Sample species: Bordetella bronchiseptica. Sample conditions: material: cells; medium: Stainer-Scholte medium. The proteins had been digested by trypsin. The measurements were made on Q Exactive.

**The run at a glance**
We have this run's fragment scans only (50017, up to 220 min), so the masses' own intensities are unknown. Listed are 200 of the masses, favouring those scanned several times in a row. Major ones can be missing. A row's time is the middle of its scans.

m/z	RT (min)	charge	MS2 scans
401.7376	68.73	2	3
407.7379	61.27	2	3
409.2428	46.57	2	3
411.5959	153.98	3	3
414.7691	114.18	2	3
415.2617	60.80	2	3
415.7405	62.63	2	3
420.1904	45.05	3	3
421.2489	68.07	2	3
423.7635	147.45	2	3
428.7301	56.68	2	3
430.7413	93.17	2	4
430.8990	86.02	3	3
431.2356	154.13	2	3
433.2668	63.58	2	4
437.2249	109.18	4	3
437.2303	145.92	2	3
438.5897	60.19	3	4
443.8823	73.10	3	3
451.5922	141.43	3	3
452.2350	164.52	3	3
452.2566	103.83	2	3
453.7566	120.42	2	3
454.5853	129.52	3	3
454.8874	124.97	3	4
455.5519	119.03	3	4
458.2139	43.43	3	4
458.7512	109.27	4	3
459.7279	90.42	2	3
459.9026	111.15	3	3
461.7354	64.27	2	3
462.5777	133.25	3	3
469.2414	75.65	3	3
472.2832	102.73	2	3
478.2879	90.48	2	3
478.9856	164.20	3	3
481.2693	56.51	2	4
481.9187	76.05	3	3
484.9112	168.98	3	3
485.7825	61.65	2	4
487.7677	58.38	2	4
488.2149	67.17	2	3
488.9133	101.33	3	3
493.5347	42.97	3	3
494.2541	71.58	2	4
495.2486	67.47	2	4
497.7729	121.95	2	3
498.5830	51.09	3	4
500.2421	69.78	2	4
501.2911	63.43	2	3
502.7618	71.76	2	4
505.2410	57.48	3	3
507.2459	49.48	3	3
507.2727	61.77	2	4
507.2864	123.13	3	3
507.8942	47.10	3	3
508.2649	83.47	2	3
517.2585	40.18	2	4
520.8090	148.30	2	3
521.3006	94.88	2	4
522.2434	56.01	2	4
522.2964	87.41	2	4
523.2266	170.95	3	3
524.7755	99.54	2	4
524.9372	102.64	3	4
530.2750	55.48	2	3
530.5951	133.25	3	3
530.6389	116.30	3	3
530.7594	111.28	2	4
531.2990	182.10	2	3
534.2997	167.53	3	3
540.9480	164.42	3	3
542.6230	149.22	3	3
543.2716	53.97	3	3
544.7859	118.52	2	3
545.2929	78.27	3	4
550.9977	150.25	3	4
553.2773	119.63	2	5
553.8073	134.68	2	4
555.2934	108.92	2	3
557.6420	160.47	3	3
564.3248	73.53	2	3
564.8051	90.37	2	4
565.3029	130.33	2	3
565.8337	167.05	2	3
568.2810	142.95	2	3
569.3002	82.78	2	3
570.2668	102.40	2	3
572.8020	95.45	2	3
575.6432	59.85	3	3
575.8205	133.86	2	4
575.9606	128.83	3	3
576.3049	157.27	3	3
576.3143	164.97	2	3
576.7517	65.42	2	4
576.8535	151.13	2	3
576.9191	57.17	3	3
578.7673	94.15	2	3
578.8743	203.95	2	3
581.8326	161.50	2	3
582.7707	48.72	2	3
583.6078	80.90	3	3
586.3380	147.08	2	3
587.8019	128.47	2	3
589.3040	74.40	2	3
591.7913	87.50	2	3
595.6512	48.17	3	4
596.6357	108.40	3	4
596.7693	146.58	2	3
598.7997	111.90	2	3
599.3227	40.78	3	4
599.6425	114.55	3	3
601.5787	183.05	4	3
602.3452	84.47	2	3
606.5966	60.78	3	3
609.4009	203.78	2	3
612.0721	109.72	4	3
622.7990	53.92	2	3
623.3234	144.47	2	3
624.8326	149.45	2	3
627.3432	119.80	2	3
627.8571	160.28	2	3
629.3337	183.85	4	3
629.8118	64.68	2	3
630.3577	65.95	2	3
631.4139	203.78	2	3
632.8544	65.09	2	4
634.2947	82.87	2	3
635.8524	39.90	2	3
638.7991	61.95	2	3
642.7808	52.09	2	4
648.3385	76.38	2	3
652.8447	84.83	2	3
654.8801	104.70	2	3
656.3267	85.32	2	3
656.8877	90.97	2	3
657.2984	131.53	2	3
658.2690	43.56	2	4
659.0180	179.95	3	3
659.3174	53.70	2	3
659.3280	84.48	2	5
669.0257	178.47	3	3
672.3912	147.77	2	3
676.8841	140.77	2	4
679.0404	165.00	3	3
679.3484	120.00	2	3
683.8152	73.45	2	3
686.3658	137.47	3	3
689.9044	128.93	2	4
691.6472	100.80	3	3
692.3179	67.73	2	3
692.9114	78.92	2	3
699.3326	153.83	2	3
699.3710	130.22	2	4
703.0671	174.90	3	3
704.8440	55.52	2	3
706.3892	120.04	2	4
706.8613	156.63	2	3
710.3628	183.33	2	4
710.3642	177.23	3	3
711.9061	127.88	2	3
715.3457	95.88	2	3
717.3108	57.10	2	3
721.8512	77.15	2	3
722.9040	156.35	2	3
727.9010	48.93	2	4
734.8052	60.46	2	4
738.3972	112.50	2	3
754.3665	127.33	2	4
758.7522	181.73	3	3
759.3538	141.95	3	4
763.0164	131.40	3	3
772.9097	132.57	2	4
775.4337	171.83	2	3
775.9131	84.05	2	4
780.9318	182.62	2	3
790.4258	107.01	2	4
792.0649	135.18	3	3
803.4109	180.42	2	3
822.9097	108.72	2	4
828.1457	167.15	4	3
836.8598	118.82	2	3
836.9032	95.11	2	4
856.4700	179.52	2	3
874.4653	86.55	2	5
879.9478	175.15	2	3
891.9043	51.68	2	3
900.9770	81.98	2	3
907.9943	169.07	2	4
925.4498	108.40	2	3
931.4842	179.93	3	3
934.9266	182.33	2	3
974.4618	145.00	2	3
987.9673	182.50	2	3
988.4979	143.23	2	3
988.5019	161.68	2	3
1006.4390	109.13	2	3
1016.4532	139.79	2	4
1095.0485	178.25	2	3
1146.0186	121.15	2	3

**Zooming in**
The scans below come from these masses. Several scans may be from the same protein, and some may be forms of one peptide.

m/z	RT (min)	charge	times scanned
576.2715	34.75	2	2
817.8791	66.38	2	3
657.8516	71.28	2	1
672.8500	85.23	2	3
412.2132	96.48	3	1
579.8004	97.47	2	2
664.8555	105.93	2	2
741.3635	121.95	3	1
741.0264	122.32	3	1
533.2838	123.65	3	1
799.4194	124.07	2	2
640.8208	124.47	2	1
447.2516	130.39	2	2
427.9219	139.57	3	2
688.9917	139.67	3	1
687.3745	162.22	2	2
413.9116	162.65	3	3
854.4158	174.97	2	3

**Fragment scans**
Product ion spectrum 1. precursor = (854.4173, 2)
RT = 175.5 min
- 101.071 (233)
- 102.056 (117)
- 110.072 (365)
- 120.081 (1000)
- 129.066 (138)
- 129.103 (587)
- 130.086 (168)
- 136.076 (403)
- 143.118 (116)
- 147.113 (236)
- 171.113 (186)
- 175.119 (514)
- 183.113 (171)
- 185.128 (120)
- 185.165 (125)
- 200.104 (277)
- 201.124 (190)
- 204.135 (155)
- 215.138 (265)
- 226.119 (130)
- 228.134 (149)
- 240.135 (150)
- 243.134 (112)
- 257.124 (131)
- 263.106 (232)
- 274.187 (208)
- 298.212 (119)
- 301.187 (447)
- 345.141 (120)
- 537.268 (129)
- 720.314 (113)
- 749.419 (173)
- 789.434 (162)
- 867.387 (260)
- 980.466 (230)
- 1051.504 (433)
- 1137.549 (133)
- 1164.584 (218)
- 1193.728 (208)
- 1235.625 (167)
Fragment ions:
  175.119 y1 +R
  720.314 y6
  867.387 y7 +F
  980.466 y8 +L
  1051.504 y9 +A
  1164.584 y10 +I
  1235.625 y11 +A
  129.066 b2 +AG
  200.104 b3 +A
  101.071 a2
  298.212 internal-IAL
  345.141 internal-ASGE
  102.056 E immonium
  120.081 F immonium
Candidate: AGASGEAIALFTADEER
Conf.: very high, 99%
Could also be: n/a
From: DEAD/DEAH box helicase (L490_3800, A0ABR4RAI9)

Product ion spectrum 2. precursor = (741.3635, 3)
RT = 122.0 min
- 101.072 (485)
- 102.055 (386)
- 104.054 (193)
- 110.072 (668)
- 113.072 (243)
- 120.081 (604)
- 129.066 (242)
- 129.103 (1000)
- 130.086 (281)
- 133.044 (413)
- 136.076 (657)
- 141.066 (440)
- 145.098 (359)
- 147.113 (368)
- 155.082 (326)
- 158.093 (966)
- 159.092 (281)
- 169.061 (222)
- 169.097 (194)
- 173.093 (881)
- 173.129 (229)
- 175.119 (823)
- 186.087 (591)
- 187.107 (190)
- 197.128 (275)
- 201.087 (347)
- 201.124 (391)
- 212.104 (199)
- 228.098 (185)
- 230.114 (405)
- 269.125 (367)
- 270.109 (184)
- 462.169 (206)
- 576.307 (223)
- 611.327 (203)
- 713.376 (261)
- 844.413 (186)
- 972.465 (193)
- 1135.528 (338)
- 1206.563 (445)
Fragment ions:
  175.119 y1 +R
  576.307 y5
  713.376 y6 +H
  844.413 y7 +M
  972.465 y8 +Q
  1135.528 y9 +Y
  1206.563 y10 +A
  186.087 b2 +NA
  169.061 b2-NH3
  269.125 b3-H2O
  270.109 b3-NH3
  158.093 a2
  145.098 internal-AT-CO
  155.082 internal-AT-H2O
  173.093 internal-AT
  173.129 internal-TV-CO
  201.124 internal-TV
  212.104 internal-TQ-H2O
  230.114 internal-TQ
  101.072 Q immonium
  104.054 M immonium
  110.072 H immonium
  136.076 Y immonium
Candidate: NATADTVTQIAYQMHGDTKR selected as M+1
Conf.: high, 90%
Could also be: n/a
From: DEAD/DEAH box helicase (L490_3800, A0ABR4RAI9)

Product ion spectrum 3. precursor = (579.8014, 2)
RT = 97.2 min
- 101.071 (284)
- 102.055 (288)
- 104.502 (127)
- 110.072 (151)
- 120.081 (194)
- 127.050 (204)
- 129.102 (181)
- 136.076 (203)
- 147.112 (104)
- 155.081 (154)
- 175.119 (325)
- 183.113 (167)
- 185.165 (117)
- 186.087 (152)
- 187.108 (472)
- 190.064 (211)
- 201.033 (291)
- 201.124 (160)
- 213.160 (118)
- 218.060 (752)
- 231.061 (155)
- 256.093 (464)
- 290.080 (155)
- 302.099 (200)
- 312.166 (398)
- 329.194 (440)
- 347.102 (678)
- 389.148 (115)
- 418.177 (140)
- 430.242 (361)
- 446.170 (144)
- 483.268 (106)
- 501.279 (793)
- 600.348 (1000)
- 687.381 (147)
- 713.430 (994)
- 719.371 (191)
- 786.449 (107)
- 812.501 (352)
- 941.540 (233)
Fragment ions:
  175.119 y1 +R
  329.194 y3 +PG
  430.242 y4 +T
  501.279 y5 +A
  600.348 y6 +V
  713.430 y7 +L
  812.501 y8 +V
  941.540 y9 +E
  218.060 b2 +GC[+57.0215]
  347.102 b3 +E
  446.170 b4 +V
  312.166 y3-NH3
  483.268 y5-H2O
  190.064 a2
  418.177 a4
  155.081 internal-PG
  185.165 internal-VL-CO
  213.160 internal-VL
  290.080 internal-C[+57.0215]E
  389.148 internal-C[+57.0215]EV
  102.055 E immonium
Candidate: GC[+57.0215]EVLVATPGR
Conf.: very high, 99%
Could also be: n/a
From: DEAD/DEAH box helicase (L490_3800, A0ABR4RAI9)

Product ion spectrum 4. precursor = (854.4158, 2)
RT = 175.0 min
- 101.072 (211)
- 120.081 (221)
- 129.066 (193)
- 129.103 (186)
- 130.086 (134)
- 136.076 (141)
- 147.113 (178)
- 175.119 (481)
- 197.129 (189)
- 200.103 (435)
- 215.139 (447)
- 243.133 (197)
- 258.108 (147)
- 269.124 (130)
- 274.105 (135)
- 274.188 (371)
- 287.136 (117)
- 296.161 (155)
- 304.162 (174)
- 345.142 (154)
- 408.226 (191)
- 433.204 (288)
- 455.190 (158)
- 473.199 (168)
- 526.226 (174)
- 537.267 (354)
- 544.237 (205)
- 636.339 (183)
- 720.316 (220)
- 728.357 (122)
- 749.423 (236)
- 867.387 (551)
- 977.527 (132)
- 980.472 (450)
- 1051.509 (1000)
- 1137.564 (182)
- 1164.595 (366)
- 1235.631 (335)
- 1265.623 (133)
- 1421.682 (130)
The same precursor as scan 1. Shared peaks include that scan's b3, y1, y6, y7, y8, y9, y10 and y11.
Fragment ions:
  175.119 y1 +R
  304.162 y2 +E
  433.204 y3 +E
  720.316 y6 +TAD
  867.387 y7 +F
  980.472 y8 +L
  1051.509 y9 +A
  1164.595 y10 +I
  1235.631 y11 +A
  1421.682 y13 +GE
  129.066 b2 +AG
  200.103 b3 +A
  287.136 b4 +S
  473.199 b6 +GE
  544.237 b7 +A
  728.357 b9 +IA
  269.124 b4-H2O
  455.190 b6-H2O
  526.226 b7-H2O
  101.072 a2
  258.108 internal-GEA
  274.105 internal-SGE
  345.142 internal-ASGE
  120.081 F immonium
Candidate: AGASGEAIALFTADEER
Conf.: very high, 99%
Could also be: n/a
From: DEAD/DEAH box helicase (L490_3800, A0ABR4RAI9)

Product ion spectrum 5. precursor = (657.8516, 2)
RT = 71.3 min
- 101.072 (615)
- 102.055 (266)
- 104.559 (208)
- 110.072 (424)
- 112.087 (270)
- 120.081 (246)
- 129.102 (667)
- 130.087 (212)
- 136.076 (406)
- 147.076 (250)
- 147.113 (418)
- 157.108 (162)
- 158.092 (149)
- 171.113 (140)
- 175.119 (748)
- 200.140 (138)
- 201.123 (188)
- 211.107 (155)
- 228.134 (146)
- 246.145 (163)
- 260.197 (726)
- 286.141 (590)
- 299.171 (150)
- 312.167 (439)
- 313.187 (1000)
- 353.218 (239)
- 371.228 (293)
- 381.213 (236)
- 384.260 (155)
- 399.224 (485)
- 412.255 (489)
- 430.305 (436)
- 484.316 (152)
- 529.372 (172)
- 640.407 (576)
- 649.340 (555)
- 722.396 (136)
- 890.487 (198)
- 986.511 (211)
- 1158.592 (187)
Fragment ions:
  175.119 y1 +R
  1158.592 y11
  986.511 b9
  157.108 y1-H2O
  158.092 y1-NH3
  312.167 y3-NH3
  649.340 parent-NH3^2
  102.055 E immonium
  112.087 R-NH3 immonium
Candidate: RGC[+57.0215]EVLVATPGR
Conf.: high, 90%
Could also be: n/a
From: DEAD/DEAH box helicase (L490_3800, A0ABR4RAI9)

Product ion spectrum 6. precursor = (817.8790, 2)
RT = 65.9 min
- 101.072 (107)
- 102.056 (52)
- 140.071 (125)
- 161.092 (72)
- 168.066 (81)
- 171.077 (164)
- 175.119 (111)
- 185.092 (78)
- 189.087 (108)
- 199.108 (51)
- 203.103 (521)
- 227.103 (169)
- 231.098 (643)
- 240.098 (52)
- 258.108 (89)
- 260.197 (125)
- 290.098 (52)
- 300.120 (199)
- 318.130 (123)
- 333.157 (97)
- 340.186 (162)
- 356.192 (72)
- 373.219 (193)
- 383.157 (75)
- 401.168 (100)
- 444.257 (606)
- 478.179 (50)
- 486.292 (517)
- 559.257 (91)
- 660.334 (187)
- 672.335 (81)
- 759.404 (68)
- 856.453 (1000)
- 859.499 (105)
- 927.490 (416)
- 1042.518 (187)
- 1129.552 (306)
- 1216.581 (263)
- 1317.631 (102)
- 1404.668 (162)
Fragment ions:
  175.119 y1 +R
  373.219 y3 +PT
  444.257 y4 +A
  660.334 y6 +TD
  759.404 y7 +V
  856.453 y8 +P
  927.490 y9 +A
  1042.518 y10 +D
  1129.552 y11 +S
  1216.581 y12 +S
  1317.631 y13 +T
  1404.668 y14 +S
  231.098 b2 +TE
  318.130 b3 +S
  356.192 y3-NH3
  300.120 b3-H2O
  401.168 b4-H2O
  203.103 a2
  161.092 internal-ST-CO
  171.077 internal-ST-H2O
  189.087 internal-ST
  199.108 internal-PT
  290.098 internal-SSD
  102.056 E immonium
Candidate: TESTSSDAPVTDAPTR
Conf.: very high, 99%
Could also be: n/a
From: DEAD/DEAH box helicase (L490_3800, A0ABR4RAI9)

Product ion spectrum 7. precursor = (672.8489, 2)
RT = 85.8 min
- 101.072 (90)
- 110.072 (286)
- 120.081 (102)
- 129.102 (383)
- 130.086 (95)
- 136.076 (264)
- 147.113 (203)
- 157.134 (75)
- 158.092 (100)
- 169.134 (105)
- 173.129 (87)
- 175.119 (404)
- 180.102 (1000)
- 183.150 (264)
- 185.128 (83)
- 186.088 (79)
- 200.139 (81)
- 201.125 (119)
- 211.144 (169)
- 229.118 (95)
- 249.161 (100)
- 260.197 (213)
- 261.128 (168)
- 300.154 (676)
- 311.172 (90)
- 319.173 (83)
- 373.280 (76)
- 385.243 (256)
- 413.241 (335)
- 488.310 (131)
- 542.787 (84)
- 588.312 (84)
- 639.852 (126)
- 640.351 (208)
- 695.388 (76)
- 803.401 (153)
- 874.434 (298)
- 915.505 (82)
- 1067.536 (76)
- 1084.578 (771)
Fragment ions:
  175.119 y1 +R
  588.312 y6
  803.401 y8 +NT
  874.434 y9 +A
  1084.578 y11 +PL
  542.787 y11^2
  261.128 b2 +LM[+15.9949]
  158.092 y1-NH3
  1067.536 y11-NH3
Candidate: LM[+15.9949]PLANTSASPAR
Conf.: high, 90%
Could also be: n/a
From: DEAD/DEAH box helicase (L490_3800, A0ABR4RAI9)

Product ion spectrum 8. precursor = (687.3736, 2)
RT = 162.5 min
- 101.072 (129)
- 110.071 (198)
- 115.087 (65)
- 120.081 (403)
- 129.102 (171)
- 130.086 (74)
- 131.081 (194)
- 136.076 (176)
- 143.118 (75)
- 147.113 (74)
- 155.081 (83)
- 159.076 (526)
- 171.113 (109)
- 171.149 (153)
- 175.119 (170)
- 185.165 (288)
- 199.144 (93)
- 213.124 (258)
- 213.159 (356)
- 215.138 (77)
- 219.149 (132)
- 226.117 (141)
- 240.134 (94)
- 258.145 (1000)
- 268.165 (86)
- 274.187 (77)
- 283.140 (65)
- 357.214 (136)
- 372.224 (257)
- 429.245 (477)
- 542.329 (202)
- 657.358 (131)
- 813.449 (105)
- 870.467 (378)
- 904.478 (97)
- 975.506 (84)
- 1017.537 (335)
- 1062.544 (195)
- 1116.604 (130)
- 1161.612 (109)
Fragment ions:
  147.113 y1 +K
  372.224 y3 +PQ
  429.245 y4 +G
  542.329 y5 +I
  657.358 y6 +D
  813.449 y8 +GV
  870.467 y9 +G
  1017.537 y10 +F
  1116.604 y11 +V
  159.076 b2 +SA
  258.145 b3 +V
  357.214 b4 +V
  129.102 y1-H2O
  130.086 y1-NH3
  240.134 b3-H2O
  131.081 a2
  143.118 internal-AV-CO
  155.081 internal-GP
  171.113 internal-AV
  171.149 internal-VV-CO
  199.144 internal-VV
  226.117 internal-PQ
  268.165 internal-IGP
  283.140 internal-GPQ
  101.072 Q immonium
  120.081 F immonium
Candidate: SAVVFGGVDIGPQK
Conf.: very high, 99%
Could also be: n/a
From: DEAD/DEAH box helicase (L490_3800, A0ABR4RAI9)
Another precursor seems to contribute: VLVSASTLEAEVR (2+), giving y1 175.119, b2 213.159, y2 274.187, y8 904.478, y9 975.506, y10 1062.544, y11 1161.612

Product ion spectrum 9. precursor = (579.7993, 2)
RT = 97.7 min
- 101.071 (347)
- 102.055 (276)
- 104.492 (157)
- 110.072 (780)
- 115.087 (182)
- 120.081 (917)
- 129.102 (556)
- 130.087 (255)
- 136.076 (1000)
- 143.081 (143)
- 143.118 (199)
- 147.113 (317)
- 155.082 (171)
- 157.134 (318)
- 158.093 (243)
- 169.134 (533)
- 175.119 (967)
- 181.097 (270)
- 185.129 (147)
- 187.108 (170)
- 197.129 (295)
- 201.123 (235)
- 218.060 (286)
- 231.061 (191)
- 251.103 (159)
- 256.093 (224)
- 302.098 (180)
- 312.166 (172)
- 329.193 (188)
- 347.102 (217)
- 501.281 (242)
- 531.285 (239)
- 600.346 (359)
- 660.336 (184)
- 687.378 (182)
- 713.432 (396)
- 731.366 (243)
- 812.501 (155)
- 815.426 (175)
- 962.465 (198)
Same precursor as scan 3. Recurring here: that scan's b2, b3, y1, y3, y5, y6, y7 and y8.
Fragment ions:
  175.119 y1 +R
  329.193 y3 +PG
  501.281 y5 +AT
  600.346 y6 +V
  713.432 y7 +L
  812.501 y8 +V
  218.060 b2 +GC[+57.0215]
  347.102 b3 +E
  158.093 y1-NH3
  312.166 y3-NH3
  102.055 E immonium
Candidate: GC[+57.0215]EVLVATPGR
Conf.: very high, 99%
Could also be: n/a
From: DEAD/DEAH box helicase (L490_3800, A0ABR4RAI9)

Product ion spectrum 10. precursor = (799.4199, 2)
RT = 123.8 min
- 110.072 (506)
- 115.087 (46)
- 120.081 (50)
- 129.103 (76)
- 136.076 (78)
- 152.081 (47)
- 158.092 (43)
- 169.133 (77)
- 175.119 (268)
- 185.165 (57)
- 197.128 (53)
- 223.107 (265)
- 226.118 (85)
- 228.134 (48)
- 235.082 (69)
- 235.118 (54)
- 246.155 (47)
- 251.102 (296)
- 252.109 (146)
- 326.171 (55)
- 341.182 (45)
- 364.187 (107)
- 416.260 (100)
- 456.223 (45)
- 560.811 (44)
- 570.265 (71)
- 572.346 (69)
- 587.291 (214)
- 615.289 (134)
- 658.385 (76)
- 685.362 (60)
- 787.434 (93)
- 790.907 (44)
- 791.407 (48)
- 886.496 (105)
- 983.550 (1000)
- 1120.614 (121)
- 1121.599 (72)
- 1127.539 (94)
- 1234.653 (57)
Fragment ions:
  175.119 y1 +R
  246.155 y2 +A
  416.260 y4 +VA
  658.385 y6 +IE
  787.434 y7 +E
  886.496 y8 +V
  983.550 y9 +P
  1120.614 y10 +H
  560.811 y10^2
  1234.653 y11 +N
  251.102 b2 +SY
  364.187 b3 +L
  615.289 b5 +NH
  158.092 y1-NH3
  223.107 a2
  587.291 a5
  790.907 parent-NH3^2
  169.133 internal-PV-CO
  197.128 internal-PV
  228.134 internal-LN
  235.118 internal-HP
  252.109 internal-NH
  326.171 internal-PVE
  110.072 H immonium
  136.076 Y immonium
  791.407 parent-NH3^2 M+1
Candidate: SYLNHPVEIEVAAR
Conf.: very high, 99%
Could also be: n/a
From: DEAD/DEAH box helicase (L490_3800, A0ABR4RAI9)

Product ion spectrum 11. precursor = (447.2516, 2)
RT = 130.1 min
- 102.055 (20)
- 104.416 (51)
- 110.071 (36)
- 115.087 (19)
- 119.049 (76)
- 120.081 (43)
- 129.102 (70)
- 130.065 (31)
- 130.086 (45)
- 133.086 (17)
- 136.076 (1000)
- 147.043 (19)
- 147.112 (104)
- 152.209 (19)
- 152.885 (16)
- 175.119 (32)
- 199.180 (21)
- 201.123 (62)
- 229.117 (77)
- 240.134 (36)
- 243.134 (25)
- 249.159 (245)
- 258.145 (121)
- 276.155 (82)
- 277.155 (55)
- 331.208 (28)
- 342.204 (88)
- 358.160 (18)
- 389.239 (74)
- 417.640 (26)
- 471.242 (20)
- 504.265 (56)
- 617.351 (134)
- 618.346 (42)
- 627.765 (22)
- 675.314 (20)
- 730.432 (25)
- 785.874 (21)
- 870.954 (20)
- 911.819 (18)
Fragment ions:
  147.112 y1 +K
  276.155 y2 +E
  389.239 y3 +I
  504.265 y4 +D
  617.351 y5 +L
  730.432 y6 +L
  277.155 b2 +YL
  618.346 b5 +LDI
  129.102 y1-H2O
  130.086 y1-NH3
  258.145 y2-H2O
  249.159 a2
  201.123 internal-LD-CO
  229.117 internal-LD
  243.134 internal-IE
  342.204 internal-LLD
  358.160 internal-DIE
  471.242 internal-LDIE
  102.055 E immonium
  136.076 Y immonium
Candidate: YLLDIEK
Conf.: very high, 99%
Could also be: n/a
From: DEAD/DEAH box helicase (L490_3800, A0ABR4RAI9)

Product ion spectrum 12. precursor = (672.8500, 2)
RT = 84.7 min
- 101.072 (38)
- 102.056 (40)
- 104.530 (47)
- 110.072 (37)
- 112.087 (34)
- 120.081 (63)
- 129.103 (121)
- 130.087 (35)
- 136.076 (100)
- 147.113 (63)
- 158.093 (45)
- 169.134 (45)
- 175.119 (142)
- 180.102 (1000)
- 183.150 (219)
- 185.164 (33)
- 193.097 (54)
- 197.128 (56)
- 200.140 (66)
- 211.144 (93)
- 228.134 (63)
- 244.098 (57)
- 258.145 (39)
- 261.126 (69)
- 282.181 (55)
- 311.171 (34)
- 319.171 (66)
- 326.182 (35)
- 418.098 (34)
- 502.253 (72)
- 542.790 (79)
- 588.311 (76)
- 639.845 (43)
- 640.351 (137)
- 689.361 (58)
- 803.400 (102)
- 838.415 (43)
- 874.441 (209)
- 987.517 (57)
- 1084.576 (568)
Same precursor as scan 7. Shared peaks include scan 7's b2, y1, y6, y8, y9, y11 and y11^2.
Fragment ions:
  175.119 y1 +R
  588.311 y6
  689.361 y7 +T
  803.400 y8 +N
  874.441 y9 +A
  987.517 y10 +L
  1084.576 y11 +P
  542.790 y11^2
  261.126 b2 +LM[+15.9949]
  158.093 y1-NH3
  326.182 y3-NH3
  197.128 b2-CH4SO
  282.181 internal-PLA
  112.087 R-NH3 immonium
Candidate: LM[+15.9949]PLANTSASPAR
Conf.: very high, 99%
Could also be: n/a
From: DEAD/DEAH box helicase (L490_3800, A0ABR4RAI9)

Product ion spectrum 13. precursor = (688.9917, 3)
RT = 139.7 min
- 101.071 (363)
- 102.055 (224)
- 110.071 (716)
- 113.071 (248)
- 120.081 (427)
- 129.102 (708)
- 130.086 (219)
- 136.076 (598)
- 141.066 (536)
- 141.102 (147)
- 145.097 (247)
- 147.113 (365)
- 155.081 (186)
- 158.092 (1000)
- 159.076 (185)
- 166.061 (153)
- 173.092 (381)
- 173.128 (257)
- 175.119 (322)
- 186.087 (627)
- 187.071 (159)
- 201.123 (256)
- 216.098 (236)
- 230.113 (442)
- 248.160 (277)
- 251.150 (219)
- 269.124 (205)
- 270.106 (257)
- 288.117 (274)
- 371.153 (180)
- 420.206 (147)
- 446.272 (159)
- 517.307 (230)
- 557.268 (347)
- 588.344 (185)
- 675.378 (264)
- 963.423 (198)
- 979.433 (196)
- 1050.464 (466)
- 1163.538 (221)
Fragment ions:
  147.113 y1 +K
  248.160 y2 +T
  420.206 y4 +GD
  557.268 y5 +H
  979.433 y8 +YQM
  1050.464 y9 +A
  1163.538 y10 +I
  186.087 b2 +NA
  129.102 y1-H2O
  130.086 y1-NH3
  173.092 y3-H2O^2
  269.124 b3-H2O
  270.106 b3-NH3
  158.092 a2
  173.128 internal-TV-CO
  201.123 internal-TV
  230.113 internal-TQ
  101.071 Q immonium
  110.071 H immonium
  136.076 Y immonium
Candidate: NATADTVTQIAYQMHGDTK
Conf.: high, 90%
Could also be: n/a
From: DEAD/DEAH box helicase (L490_3800, A0ABR4RAI9)
Another precursor seems to contribute: GETYHFEVVSNESAAAISR (3+), giving y1 175.119, b2 187.071, b3 288.117, y4 446.272, y5 517.307, y6 588.344, y7 675.378, b8 963.423

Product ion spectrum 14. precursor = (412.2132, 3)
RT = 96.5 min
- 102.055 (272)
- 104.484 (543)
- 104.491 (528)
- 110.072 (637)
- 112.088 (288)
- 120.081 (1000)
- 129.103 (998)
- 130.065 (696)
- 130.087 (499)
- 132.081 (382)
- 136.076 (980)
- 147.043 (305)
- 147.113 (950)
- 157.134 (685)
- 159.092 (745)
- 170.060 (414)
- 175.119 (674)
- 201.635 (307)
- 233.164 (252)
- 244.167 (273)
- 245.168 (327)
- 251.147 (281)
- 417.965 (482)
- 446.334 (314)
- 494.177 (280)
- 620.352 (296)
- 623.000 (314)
Fragment ions: no ion series assigned
Candidate: no reliable match

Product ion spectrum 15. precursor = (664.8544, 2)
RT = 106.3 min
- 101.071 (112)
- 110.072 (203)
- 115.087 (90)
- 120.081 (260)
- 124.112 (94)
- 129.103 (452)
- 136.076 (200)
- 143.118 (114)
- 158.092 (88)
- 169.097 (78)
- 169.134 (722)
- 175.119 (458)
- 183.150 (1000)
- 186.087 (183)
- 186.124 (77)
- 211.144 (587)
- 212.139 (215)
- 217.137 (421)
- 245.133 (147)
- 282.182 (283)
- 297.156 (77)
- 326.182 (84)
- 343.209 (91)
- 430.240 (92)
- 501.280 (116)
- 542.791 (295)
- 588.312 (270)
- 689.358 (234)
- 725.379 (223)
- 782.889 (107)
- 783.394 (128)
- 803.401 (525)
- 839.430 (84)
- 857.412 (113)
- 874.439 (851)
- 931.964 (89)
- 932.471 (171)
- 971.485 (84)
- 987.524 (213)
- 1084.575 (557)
Against scan 7, this peptide measures about 15.99 Da lighter. Shared peaks include that scan's y1, y6, y8, y9, y11 and y11^2. Shifted by that mass: that scan's b2 to 245.133.
Fragment ions:
  175.119 y1 +R
  343.209 y3 +PA
  430.240 y4 +S
  501.280 y5 +A
  588.312 y6 +S
  689.358 y7 +T
  803.401 y8 +N
  874.439 y9 +A
  987.524 y10 +L
  1084.575 y11 +P
  542.791 y11^2
  245.133 b2 +LM
  158.092 y1-NH3
  326.182 y3-NH3
  857.412 y9-NH3
  217.137 a2
  169.097 internal-PA
  183.150 internal-PL-CO
  186.087 internal-AN
  211.144 internal-PL
  282.182 internal-PLA
Candidate: LMPLANTSASPAR
Conf.: very high, 99%
Could also be: n/a
From: DEAD/DEAH box helicase (L490_3800, A0ABR4RAI9)

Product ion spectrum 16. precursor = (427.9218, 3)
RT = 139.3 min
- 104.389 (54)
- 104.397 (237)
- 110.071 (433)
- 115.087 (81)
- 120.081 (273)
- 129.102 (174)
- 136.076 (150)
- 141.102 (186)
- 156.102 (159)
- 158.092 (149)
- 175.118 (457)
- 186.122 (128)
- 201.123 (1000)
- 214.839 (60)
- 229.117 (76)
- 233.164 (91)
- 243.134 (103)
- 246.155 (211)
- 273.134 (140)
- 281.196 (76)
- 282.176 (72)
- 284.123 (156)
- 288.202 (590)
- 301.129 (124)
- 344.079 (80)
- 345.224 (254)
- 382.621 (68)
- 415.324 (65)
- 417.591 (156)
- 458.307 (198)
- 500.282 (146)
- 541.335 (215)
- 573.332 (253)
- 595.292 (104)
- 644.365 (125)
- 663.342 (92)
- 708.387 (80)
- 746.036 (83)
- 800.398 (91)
Fragment ions:
  175.118 y1 +R
  246.155 y2 +A
  345.224 y3 +V
  458.307 y4 +L
  573.332 y5 +D
  644.365 y6 +A
  186.122 b2 +GK
  541.335 b5 +LEL
  158.092 y1-NH3
  281.196 b3-H2O
  282.176 b3-NH3
  141.102 b3-H2O^2
  284.123 internal-PAD
Candidate: GKLELPADLVAR
Conf.: very high, 99%
Could also be: n/a
From: DEAD/DEAH box helicase (L490_3800, A0ABR4RAI9)

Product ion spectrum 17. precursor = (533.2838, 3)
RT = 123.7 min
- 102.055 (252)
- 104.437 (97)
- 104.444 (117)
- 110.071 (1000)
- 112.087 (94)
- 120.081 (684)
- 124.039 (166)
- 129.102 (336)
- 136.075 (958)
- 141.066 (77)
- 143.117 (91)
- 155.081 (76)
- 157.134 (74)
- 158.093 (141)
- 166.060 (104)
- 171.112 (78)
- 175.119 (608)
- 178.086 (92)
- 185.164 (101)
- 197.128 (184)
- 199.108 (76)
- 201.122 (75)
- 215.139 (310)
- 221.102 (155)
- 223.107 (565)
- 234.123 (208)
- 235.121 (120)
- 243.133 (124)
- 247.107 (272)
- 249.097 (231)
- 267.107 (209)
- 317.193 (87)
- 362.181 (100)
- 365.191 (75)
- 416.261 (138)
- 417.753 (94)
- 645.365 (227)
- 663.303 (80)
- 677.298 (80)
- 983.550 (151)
The same neutral mass as scan 10, at another charge and at about the same time. The peaks in common include scan 10's y1, y4 and y9.
Fragment ions:
  175.119 y1 +R
  317.193 y3 +AA
  416.261 y4 +V
  983.550 y9
  158.093 y1-NH3
  223.107 a2
  143.117 internal-VA-CO
  171.112 internal-VA
  197.128 internal-PV
  215.139 internal-EI-CO
  235.121 internal-HP
  243.133 internal-EI
  365.191 internal-LNH
  102.055 E immonium
  110.071 H immonium
  112.087 R-NH3 immonium
  136.075 Y immonium
Candidate: SYLNHPVEIEVAAR
Conf.: high, 90%
Could also be: n/a
From: DEAD/DEAH box helicase (L490_3800, A0ABR4RAI9)

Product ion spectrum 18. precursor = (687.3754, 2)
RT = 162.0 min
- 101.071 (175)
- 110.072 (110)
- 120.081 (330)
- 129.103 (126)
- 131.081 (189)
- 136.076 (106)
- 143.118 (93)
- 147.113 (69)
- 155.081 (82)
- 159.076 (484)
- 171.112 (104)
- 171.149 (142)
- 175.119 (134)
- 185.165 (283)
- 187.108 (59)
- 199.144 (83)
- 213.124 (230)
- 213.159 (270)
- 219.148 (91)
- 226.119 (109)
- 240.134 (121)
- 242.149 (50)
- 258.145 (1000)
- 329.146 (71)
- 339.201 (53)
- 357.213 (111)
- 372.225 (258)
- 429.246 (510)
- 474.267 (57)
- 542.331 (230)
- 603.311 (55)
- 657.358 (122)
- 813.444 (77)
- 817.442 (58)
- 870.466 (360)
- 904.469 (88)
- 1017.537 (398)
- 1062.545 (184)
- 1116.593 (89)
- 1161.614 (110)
The same precursor as scan 8. Shared peaks include that scan's y1, y3, y4, y5, y6, y8, y9 and y10.
Fragment ions:
  147.113 y1 +K
  372.225 y3 +PQ
  429.246 y4 +G
  542.331 y5 +I
  657.358 y6 +D
  813.444 y8 +GV
  870.466 y9 +G
  1017.537 y10 +F
  159.076 b2 +SA
  258.145 b3 +V
  357.213 b4 +V
  129.103 y1-H2O
  240.134 b3-H2O
  339.201 b4-H2O
  131.081 a2
  143.118 internal-AV-CO
  155.081 internal-GP
  171.112 internal-AV
  171.149 internal-VV-CO
  199.144 internal-VV
  226.119 internal-PQ
  329.146 internal-GGVD
  101.071 Q immonium
  120.081 F immonium
Candidate: SAVVFGGVDIGPQK
Conf.: very high, 99%
Could also be: n/a
From: DEAD/DEAH box helicase (L490_3800, A0ABR4RAI9)

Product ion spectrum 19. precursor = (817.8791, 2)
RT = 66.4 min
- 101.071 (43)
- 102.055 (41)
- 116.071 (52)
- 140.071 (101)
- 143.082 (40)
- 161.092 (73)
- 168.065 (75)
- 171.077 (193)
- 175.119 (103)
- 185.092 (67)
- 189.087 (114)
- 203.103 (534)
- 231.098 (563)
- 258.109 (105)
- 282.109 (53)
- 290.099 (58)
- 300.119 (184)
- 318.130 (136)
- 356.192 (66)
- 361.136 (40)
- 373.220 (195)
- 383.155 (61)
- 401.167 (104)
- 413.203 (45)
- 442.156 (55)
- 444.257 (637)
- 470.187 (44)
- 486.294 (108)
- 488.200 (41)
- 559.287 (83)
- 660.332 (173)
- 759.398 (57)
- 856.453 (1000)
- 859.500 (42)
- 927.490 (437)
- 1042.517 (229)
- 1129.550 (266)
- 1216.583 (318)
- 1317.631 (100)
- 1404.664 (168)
Same precursor as scan 6. The peaks in common include scan 6's y7, y8, y9, y10, y11, y12, y13 and y14.
Fragment ions:
  175.119 y1 +R
  373.220 y3 +PT
  444.257 y4 +A
  559.287 y5 +D
  660.332 y6 +T
  759.398 y7 +V
  856.453 y8 +P
  927.490 y9 +A
  1042.517 y10 +D
  1129.550 y11 +S
  1216.583 y12 +S
  1317.631 y13 +T
  1404.664 y14 +S
  231.098 b2 +TE
  318.130 b3 +S
  356.192 y3-NH3
  300.119 b3-H2O
  401.167 b4-H2O
  488.200 b5-H2O
  203.103 a2
  161.092 internal-ST-CO
  171.077 internal-ST-H2O
  189.087 internal-ST
  290.099 internal-SSD
  361.136 internal-SSDA
  413.203 internal-PVTD
  102.055 E immonium
Candidate: TESTSSDAPVTDAPTR
Conf.: very high, 99%
Could also be: n/a
From: DEAD/DEAH box helicase (L490_3800, A0ABR4RAI9)

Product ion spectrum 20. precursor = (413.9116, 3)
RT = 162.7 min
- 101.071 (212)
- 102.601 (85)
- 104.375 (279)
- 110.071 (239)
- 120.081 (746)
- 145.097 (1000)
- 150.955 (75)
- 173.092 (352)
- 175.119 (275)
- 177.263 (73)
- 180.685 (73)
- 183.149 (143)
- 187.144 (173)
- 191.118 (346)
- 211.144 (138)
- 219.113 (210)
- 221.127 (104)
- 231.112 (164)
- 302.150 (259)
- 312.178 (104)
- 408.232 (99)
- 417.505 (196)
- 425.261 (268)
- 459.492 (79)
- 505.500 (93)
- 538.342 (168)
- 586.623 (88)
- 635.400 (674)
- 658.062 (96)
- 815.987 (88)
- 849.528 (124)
Fragment ions:
  175.119 y1 +R
  312.178 y2 +H
  425.261 y3 +L
  538.342 y4 +I
  635.400 y5 +P
  849.528 y7 +TL
  173.092 b2 +TA
  145.097 a2
  408.232 parent-NH3^3
  183.149 internal-LP-CO
  191.118 internal-AF-CO
  211.144 internal-LP
  219.113 internal-AF
  110.071 H immonium
  120.081 F immonium
Candidate: TAAFTLPILHR
Conf.: very high, 99%
Could also be: n/a
From: DEAD/DEAH box helicase (L490_3800, A0ABR4RAI9)

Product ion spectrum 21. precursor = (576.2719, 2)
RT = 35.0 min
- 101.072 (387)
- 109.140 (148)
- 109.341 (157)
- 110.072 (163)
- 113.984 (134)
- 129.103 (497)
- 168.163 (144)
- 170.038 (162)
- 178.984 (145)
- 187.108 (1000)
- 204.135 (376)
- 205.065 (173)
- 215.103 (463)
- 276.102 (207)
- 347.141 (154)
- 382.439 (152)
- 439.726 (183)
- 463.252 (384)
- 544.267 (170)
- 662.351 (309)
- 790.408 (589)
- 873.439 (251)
Fragment ions:
  204.135 y2 +GK
  463.252 y5 +TGT
  662.351 y7 +AQ
  790.408 y9 +GA
  215.103 b2 +DV
  129.103 y1-H2O
  873.439 y10-CH4SO
  187.108 a2
  205.065 internal-M[+15.9949]G
  276.102 internal-M[+15.9949]GA
  347.141 internal-M[+15.9949]GAA
  101.072 Q immonium
Candidate: DVM[+15.9949]GAAQTGTGK
Conf.: high, 90%
Could also be: n/a
From: DEAD/DEAH box helicase (L490_3800, A0ABR4RAI9)

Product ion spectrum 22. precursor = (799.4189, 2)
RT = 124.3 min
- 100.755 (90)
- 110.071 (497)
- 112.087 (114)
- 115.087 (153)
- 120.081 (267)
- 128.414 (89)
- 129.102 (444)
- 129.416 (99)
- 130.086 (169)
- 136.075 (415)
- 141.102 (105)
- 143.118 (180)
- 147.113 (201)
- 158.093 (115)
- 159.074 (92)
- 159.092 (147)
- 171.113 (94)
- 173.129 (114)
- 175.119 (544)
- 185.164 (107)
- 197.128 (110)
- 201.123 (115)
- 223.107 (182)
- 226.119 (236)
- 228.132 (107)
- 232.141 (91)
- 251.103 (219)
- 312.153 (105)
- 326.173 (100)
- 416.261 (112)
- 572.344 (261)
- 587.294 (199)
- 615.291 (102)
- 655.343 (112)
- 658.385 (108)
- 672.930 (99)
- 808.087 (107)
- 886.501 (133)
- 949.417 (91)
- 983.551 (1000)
Same precursor as scan 10. The peaks in common include scan 10's b2, b5, y1, y4, y6, y8 and y9.
Fragment ions:
  175.119 y1 +R
  416.261 y4 +VAA
  658.385 y6 +IE
  886.501 y8 +VE
  983.551 y9 +P
  251.103 b2 +SY
  615.291 b5 +LNH
  158.093 y1-NH3
  223.107 a2
  587.294 a5
  143.118 internal-VA-CO
  171.113 internal-VA
  197.128 internal-PV
  228.132 internal-LN
  326.173 internal-PVE
  110.071 H immonium
  112.087 R-NH3 immonium
  136.075 Y immonium
Candidate: SYLNHPVEIEVAAR
Conf.: high, 90%
Could also be: n/a
From: DEAD/DEAH box helicase (L490_3800, A0ABR4RAI9)

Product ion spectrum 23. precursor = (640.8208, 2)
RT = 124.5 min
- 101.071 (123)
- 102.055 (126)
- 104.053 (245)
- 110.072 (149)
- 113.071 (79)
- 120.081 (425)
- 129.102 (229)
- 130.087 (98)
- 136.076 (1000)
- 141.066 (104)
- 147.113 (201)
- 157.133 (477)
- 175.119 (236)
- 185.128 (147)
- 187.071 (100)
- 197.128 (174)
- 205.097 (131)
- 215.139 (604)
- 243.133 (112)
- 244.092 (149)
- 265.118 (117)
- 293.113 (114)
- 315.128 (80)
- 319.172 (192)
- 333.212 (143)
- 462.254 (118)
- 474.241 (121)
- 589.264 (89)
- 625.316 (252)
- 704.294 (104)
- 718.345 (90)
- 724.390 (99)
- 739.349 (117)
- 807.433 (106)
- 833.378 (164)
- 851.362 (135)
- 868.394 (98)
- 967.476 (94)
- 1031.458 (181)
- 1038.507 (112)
Fragment ions:
  147.113 y1 +K
  333.212 y3 +SV
  462.254 y4 +E
  625.316 y5 +Y
  724.390 y6 +V
  967.476 y8 +DQ
  1038.507 y9 +A
  243.133 b2 +EL
  129.102 y1-H2O
  130.087 y1-NH3
  102.055 a1
  215.139 a2
  315.128 internal-ADQ
  101.071 Q immonium
  136.076 Y immonium
Candidate: ELADQVYESVK
Conf.: very high, 99%
Could also be: n/a
From: DEAD/DEAH box helicase (L490_3800, A0ABR4RAI9)

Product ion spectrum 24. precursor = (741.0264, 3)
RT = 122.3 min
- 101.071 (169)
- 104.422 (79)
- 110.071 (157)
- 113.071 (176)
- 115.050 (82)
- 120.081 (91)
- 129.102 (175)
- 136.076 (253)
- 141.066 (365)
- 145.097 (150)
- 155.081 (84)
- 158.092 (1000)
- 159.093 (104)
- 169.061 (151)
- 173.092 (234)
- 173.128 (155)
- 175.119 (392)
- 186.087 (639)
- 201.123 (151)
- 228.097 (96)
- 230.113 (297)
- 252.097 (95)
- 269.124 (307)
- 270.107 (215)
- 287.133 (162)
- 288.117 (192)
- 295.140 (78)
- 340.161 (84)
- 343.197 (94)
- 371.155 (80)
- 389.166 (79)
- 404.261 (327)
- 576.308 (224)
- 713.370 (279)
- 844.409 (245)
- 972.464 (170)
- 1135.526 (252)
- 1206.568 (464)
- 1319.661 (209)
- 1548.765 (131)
Relative to scan 13, this peptide measures about 156.10 Da heavier. The peaks in common include scan 13's b2. Moved by the same mass: that scan's y2 to 404.261 (y3 here), y4 to 576.308 (y5 here), y5 to 713.370 (y6 here), y8 to 1135.526 (y9 here), y9 to 1206.568 (y10 here).
Fragment ions:
  175.119 y1 +R
  404.261 y3 +TK
  576.308 y5 +GD
  713.370 y6 +H
  844.409 y7 +M
  972.464 y8 +Q
  1135.526 y9 +Y
  1206.568 y10 +A
  1319.661 y11 +I
  1548.765 y13 +TQ
  186.087 b2 +NA
  287.133 b3 +T
  169.061 b2-NH3
  269.124 b3-H2O
  270.107 b3-NH3
  340.161 b4-H2O
  158.092 a2
  145.097 internal-AT-CO
  155.081 internal-AT-H2O
  173.092 internal-AT
  173.128 internal-TV-CO
  201.123 internal-TV
  230.113 internal-TQ
  288.117 internal-TAD
  343.197 internal-TQI
  389.166 internal-TADT
  101.071 Q immonium
  110.071 H immonium
  136.076 Y immonium
Candidate: NATADTVTQIAYQMHGDTKR
Conf.: very high, 99%
Could also be: n/a
From: DEAD/DEAH box helicase (L490_3800, A0ABR4RAI9)

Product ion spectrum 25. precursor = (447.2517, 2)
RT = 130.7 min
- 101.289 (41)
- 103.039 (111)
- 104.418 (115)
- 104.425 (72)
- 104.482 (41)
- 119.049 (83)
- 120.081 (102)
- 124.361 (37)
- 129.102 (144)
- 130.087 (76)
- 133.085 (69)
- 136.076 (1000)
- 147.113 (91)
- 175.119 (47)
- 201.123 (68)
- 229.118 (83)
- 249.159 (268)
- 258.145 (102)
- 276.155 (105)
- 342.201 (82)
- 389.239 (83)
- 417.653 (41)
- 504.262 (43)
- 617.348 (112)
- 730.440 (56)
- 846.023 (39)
Same precursor as scan 11. The peaks in common include that scan's y1, y2, y3, y4, y5 and y6.
Fragment ions:
  147.113 y1 +K
  276.155 y2 +E
  389.239 y3 +I
  504.262 y4 +D
  617.348 y5 +L
  730.440 y6 +L
  129.102 y1-H2O
  130.087 y1-NH3
  258.145 y2-H2O
  249.159 a2
  201.123 internal-LD-CO
  229.118 internal-LD
  342.201 internal-LLD
  136.076 Y immonium
Candidate: YLLDIEK
Conf.: very high, 99%
Could also be: n/a
From: DEAD/DEAH box helicase (L490_3800, A0ABR4RAI9)

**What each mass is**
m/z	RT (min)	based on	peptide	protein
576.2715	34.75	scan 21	DVM[+15.9949]GAAQTGTGK	DEAD/DEAH box helicase (A0ABR4RAI9)
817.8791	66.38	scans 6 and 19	TESTSSDAPVTDAPTR	DEAD/DEAH box helicase (A0ABR4RAI9)
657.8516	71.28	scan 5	RGC[+57.0215]EVLVATPGR	DEAD/DEAH box helicase (A0ABR4RAI9)
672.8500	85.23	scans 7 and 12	LM[+15.9949]PLANTSASPAR	DEAD/DEAH box helicase (A0ABR4RAI9)
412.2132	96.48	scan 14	unassigned	-
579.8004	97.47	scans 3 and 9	GC[+57.0215]EVLVATPGR	DEAD/DEAH box helicase (A0ABR4RAI9)
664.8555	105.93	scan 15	LMPLANTSASPAR	DEAD/DEAH box helicase (A0ABR4RAI9)
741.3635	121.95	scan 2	NATADTVTQIAYQMHGDTKR selected as M+1	DEAD/DEAH box helicase (A0ABR4RAI9)
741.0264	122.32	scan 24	NATADTVTQIAYQMHGDTKR	DEAD/DEAH box helicase (A0ABR4RAI9)
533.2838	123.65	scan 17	SYLNHPVEIEVAAR	DEAD/DEAH box helicase (A0ABR4RAI9)
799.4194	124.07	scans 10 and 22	SYLNHPVEIEVAAR	DEAD/DEAH box helicase (A0ABR4RAI9)
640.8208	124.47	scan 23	ELADQVYESVK	DEAD/DEAH box helicase (A0ABR4RAI9)
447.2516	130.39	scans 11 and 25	YLLDIEK	DEAD/DEAH box helicase (A0ABR4RAI9)
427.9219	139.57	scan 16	GKLELPADLVAR	DEAD/DEAH box helicase (A0ABR4RAI9)
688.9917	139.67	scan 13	NATADTVTQIAYQMHGDTK	DEAD/DEAH box helicase (A0ABR4RAI9)
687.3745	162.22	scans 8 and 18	SAVVFGGVDIGPQK	DEAD/DEAH box helicase (A0ABR4RAI9)
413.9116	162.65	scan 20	TAAFTLPILHR	DEAD/DEAH box helicase (A0ABR4RAI9)
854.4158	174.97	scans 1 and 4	AGASGEAIALFTADEER	DEAD/DEAH box helicase (A0ABR4RAI9)

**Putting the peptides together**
- Scans 1, 2, 3, 4, 5, 6, 7, 8, 9, 10, 11, 12, 13, 15, 16, 17, 18, 19, 20, 21, 22, 23, 24 and 25: 14 peptides of DEAD/DEAH box helicase (L490_3800, A0ABR4RAI9). These scans cover residues 2-17, 56-91, 104-114, 124-137, 142-153, 218-251, 357-380 and 389-400 of its 477 residues.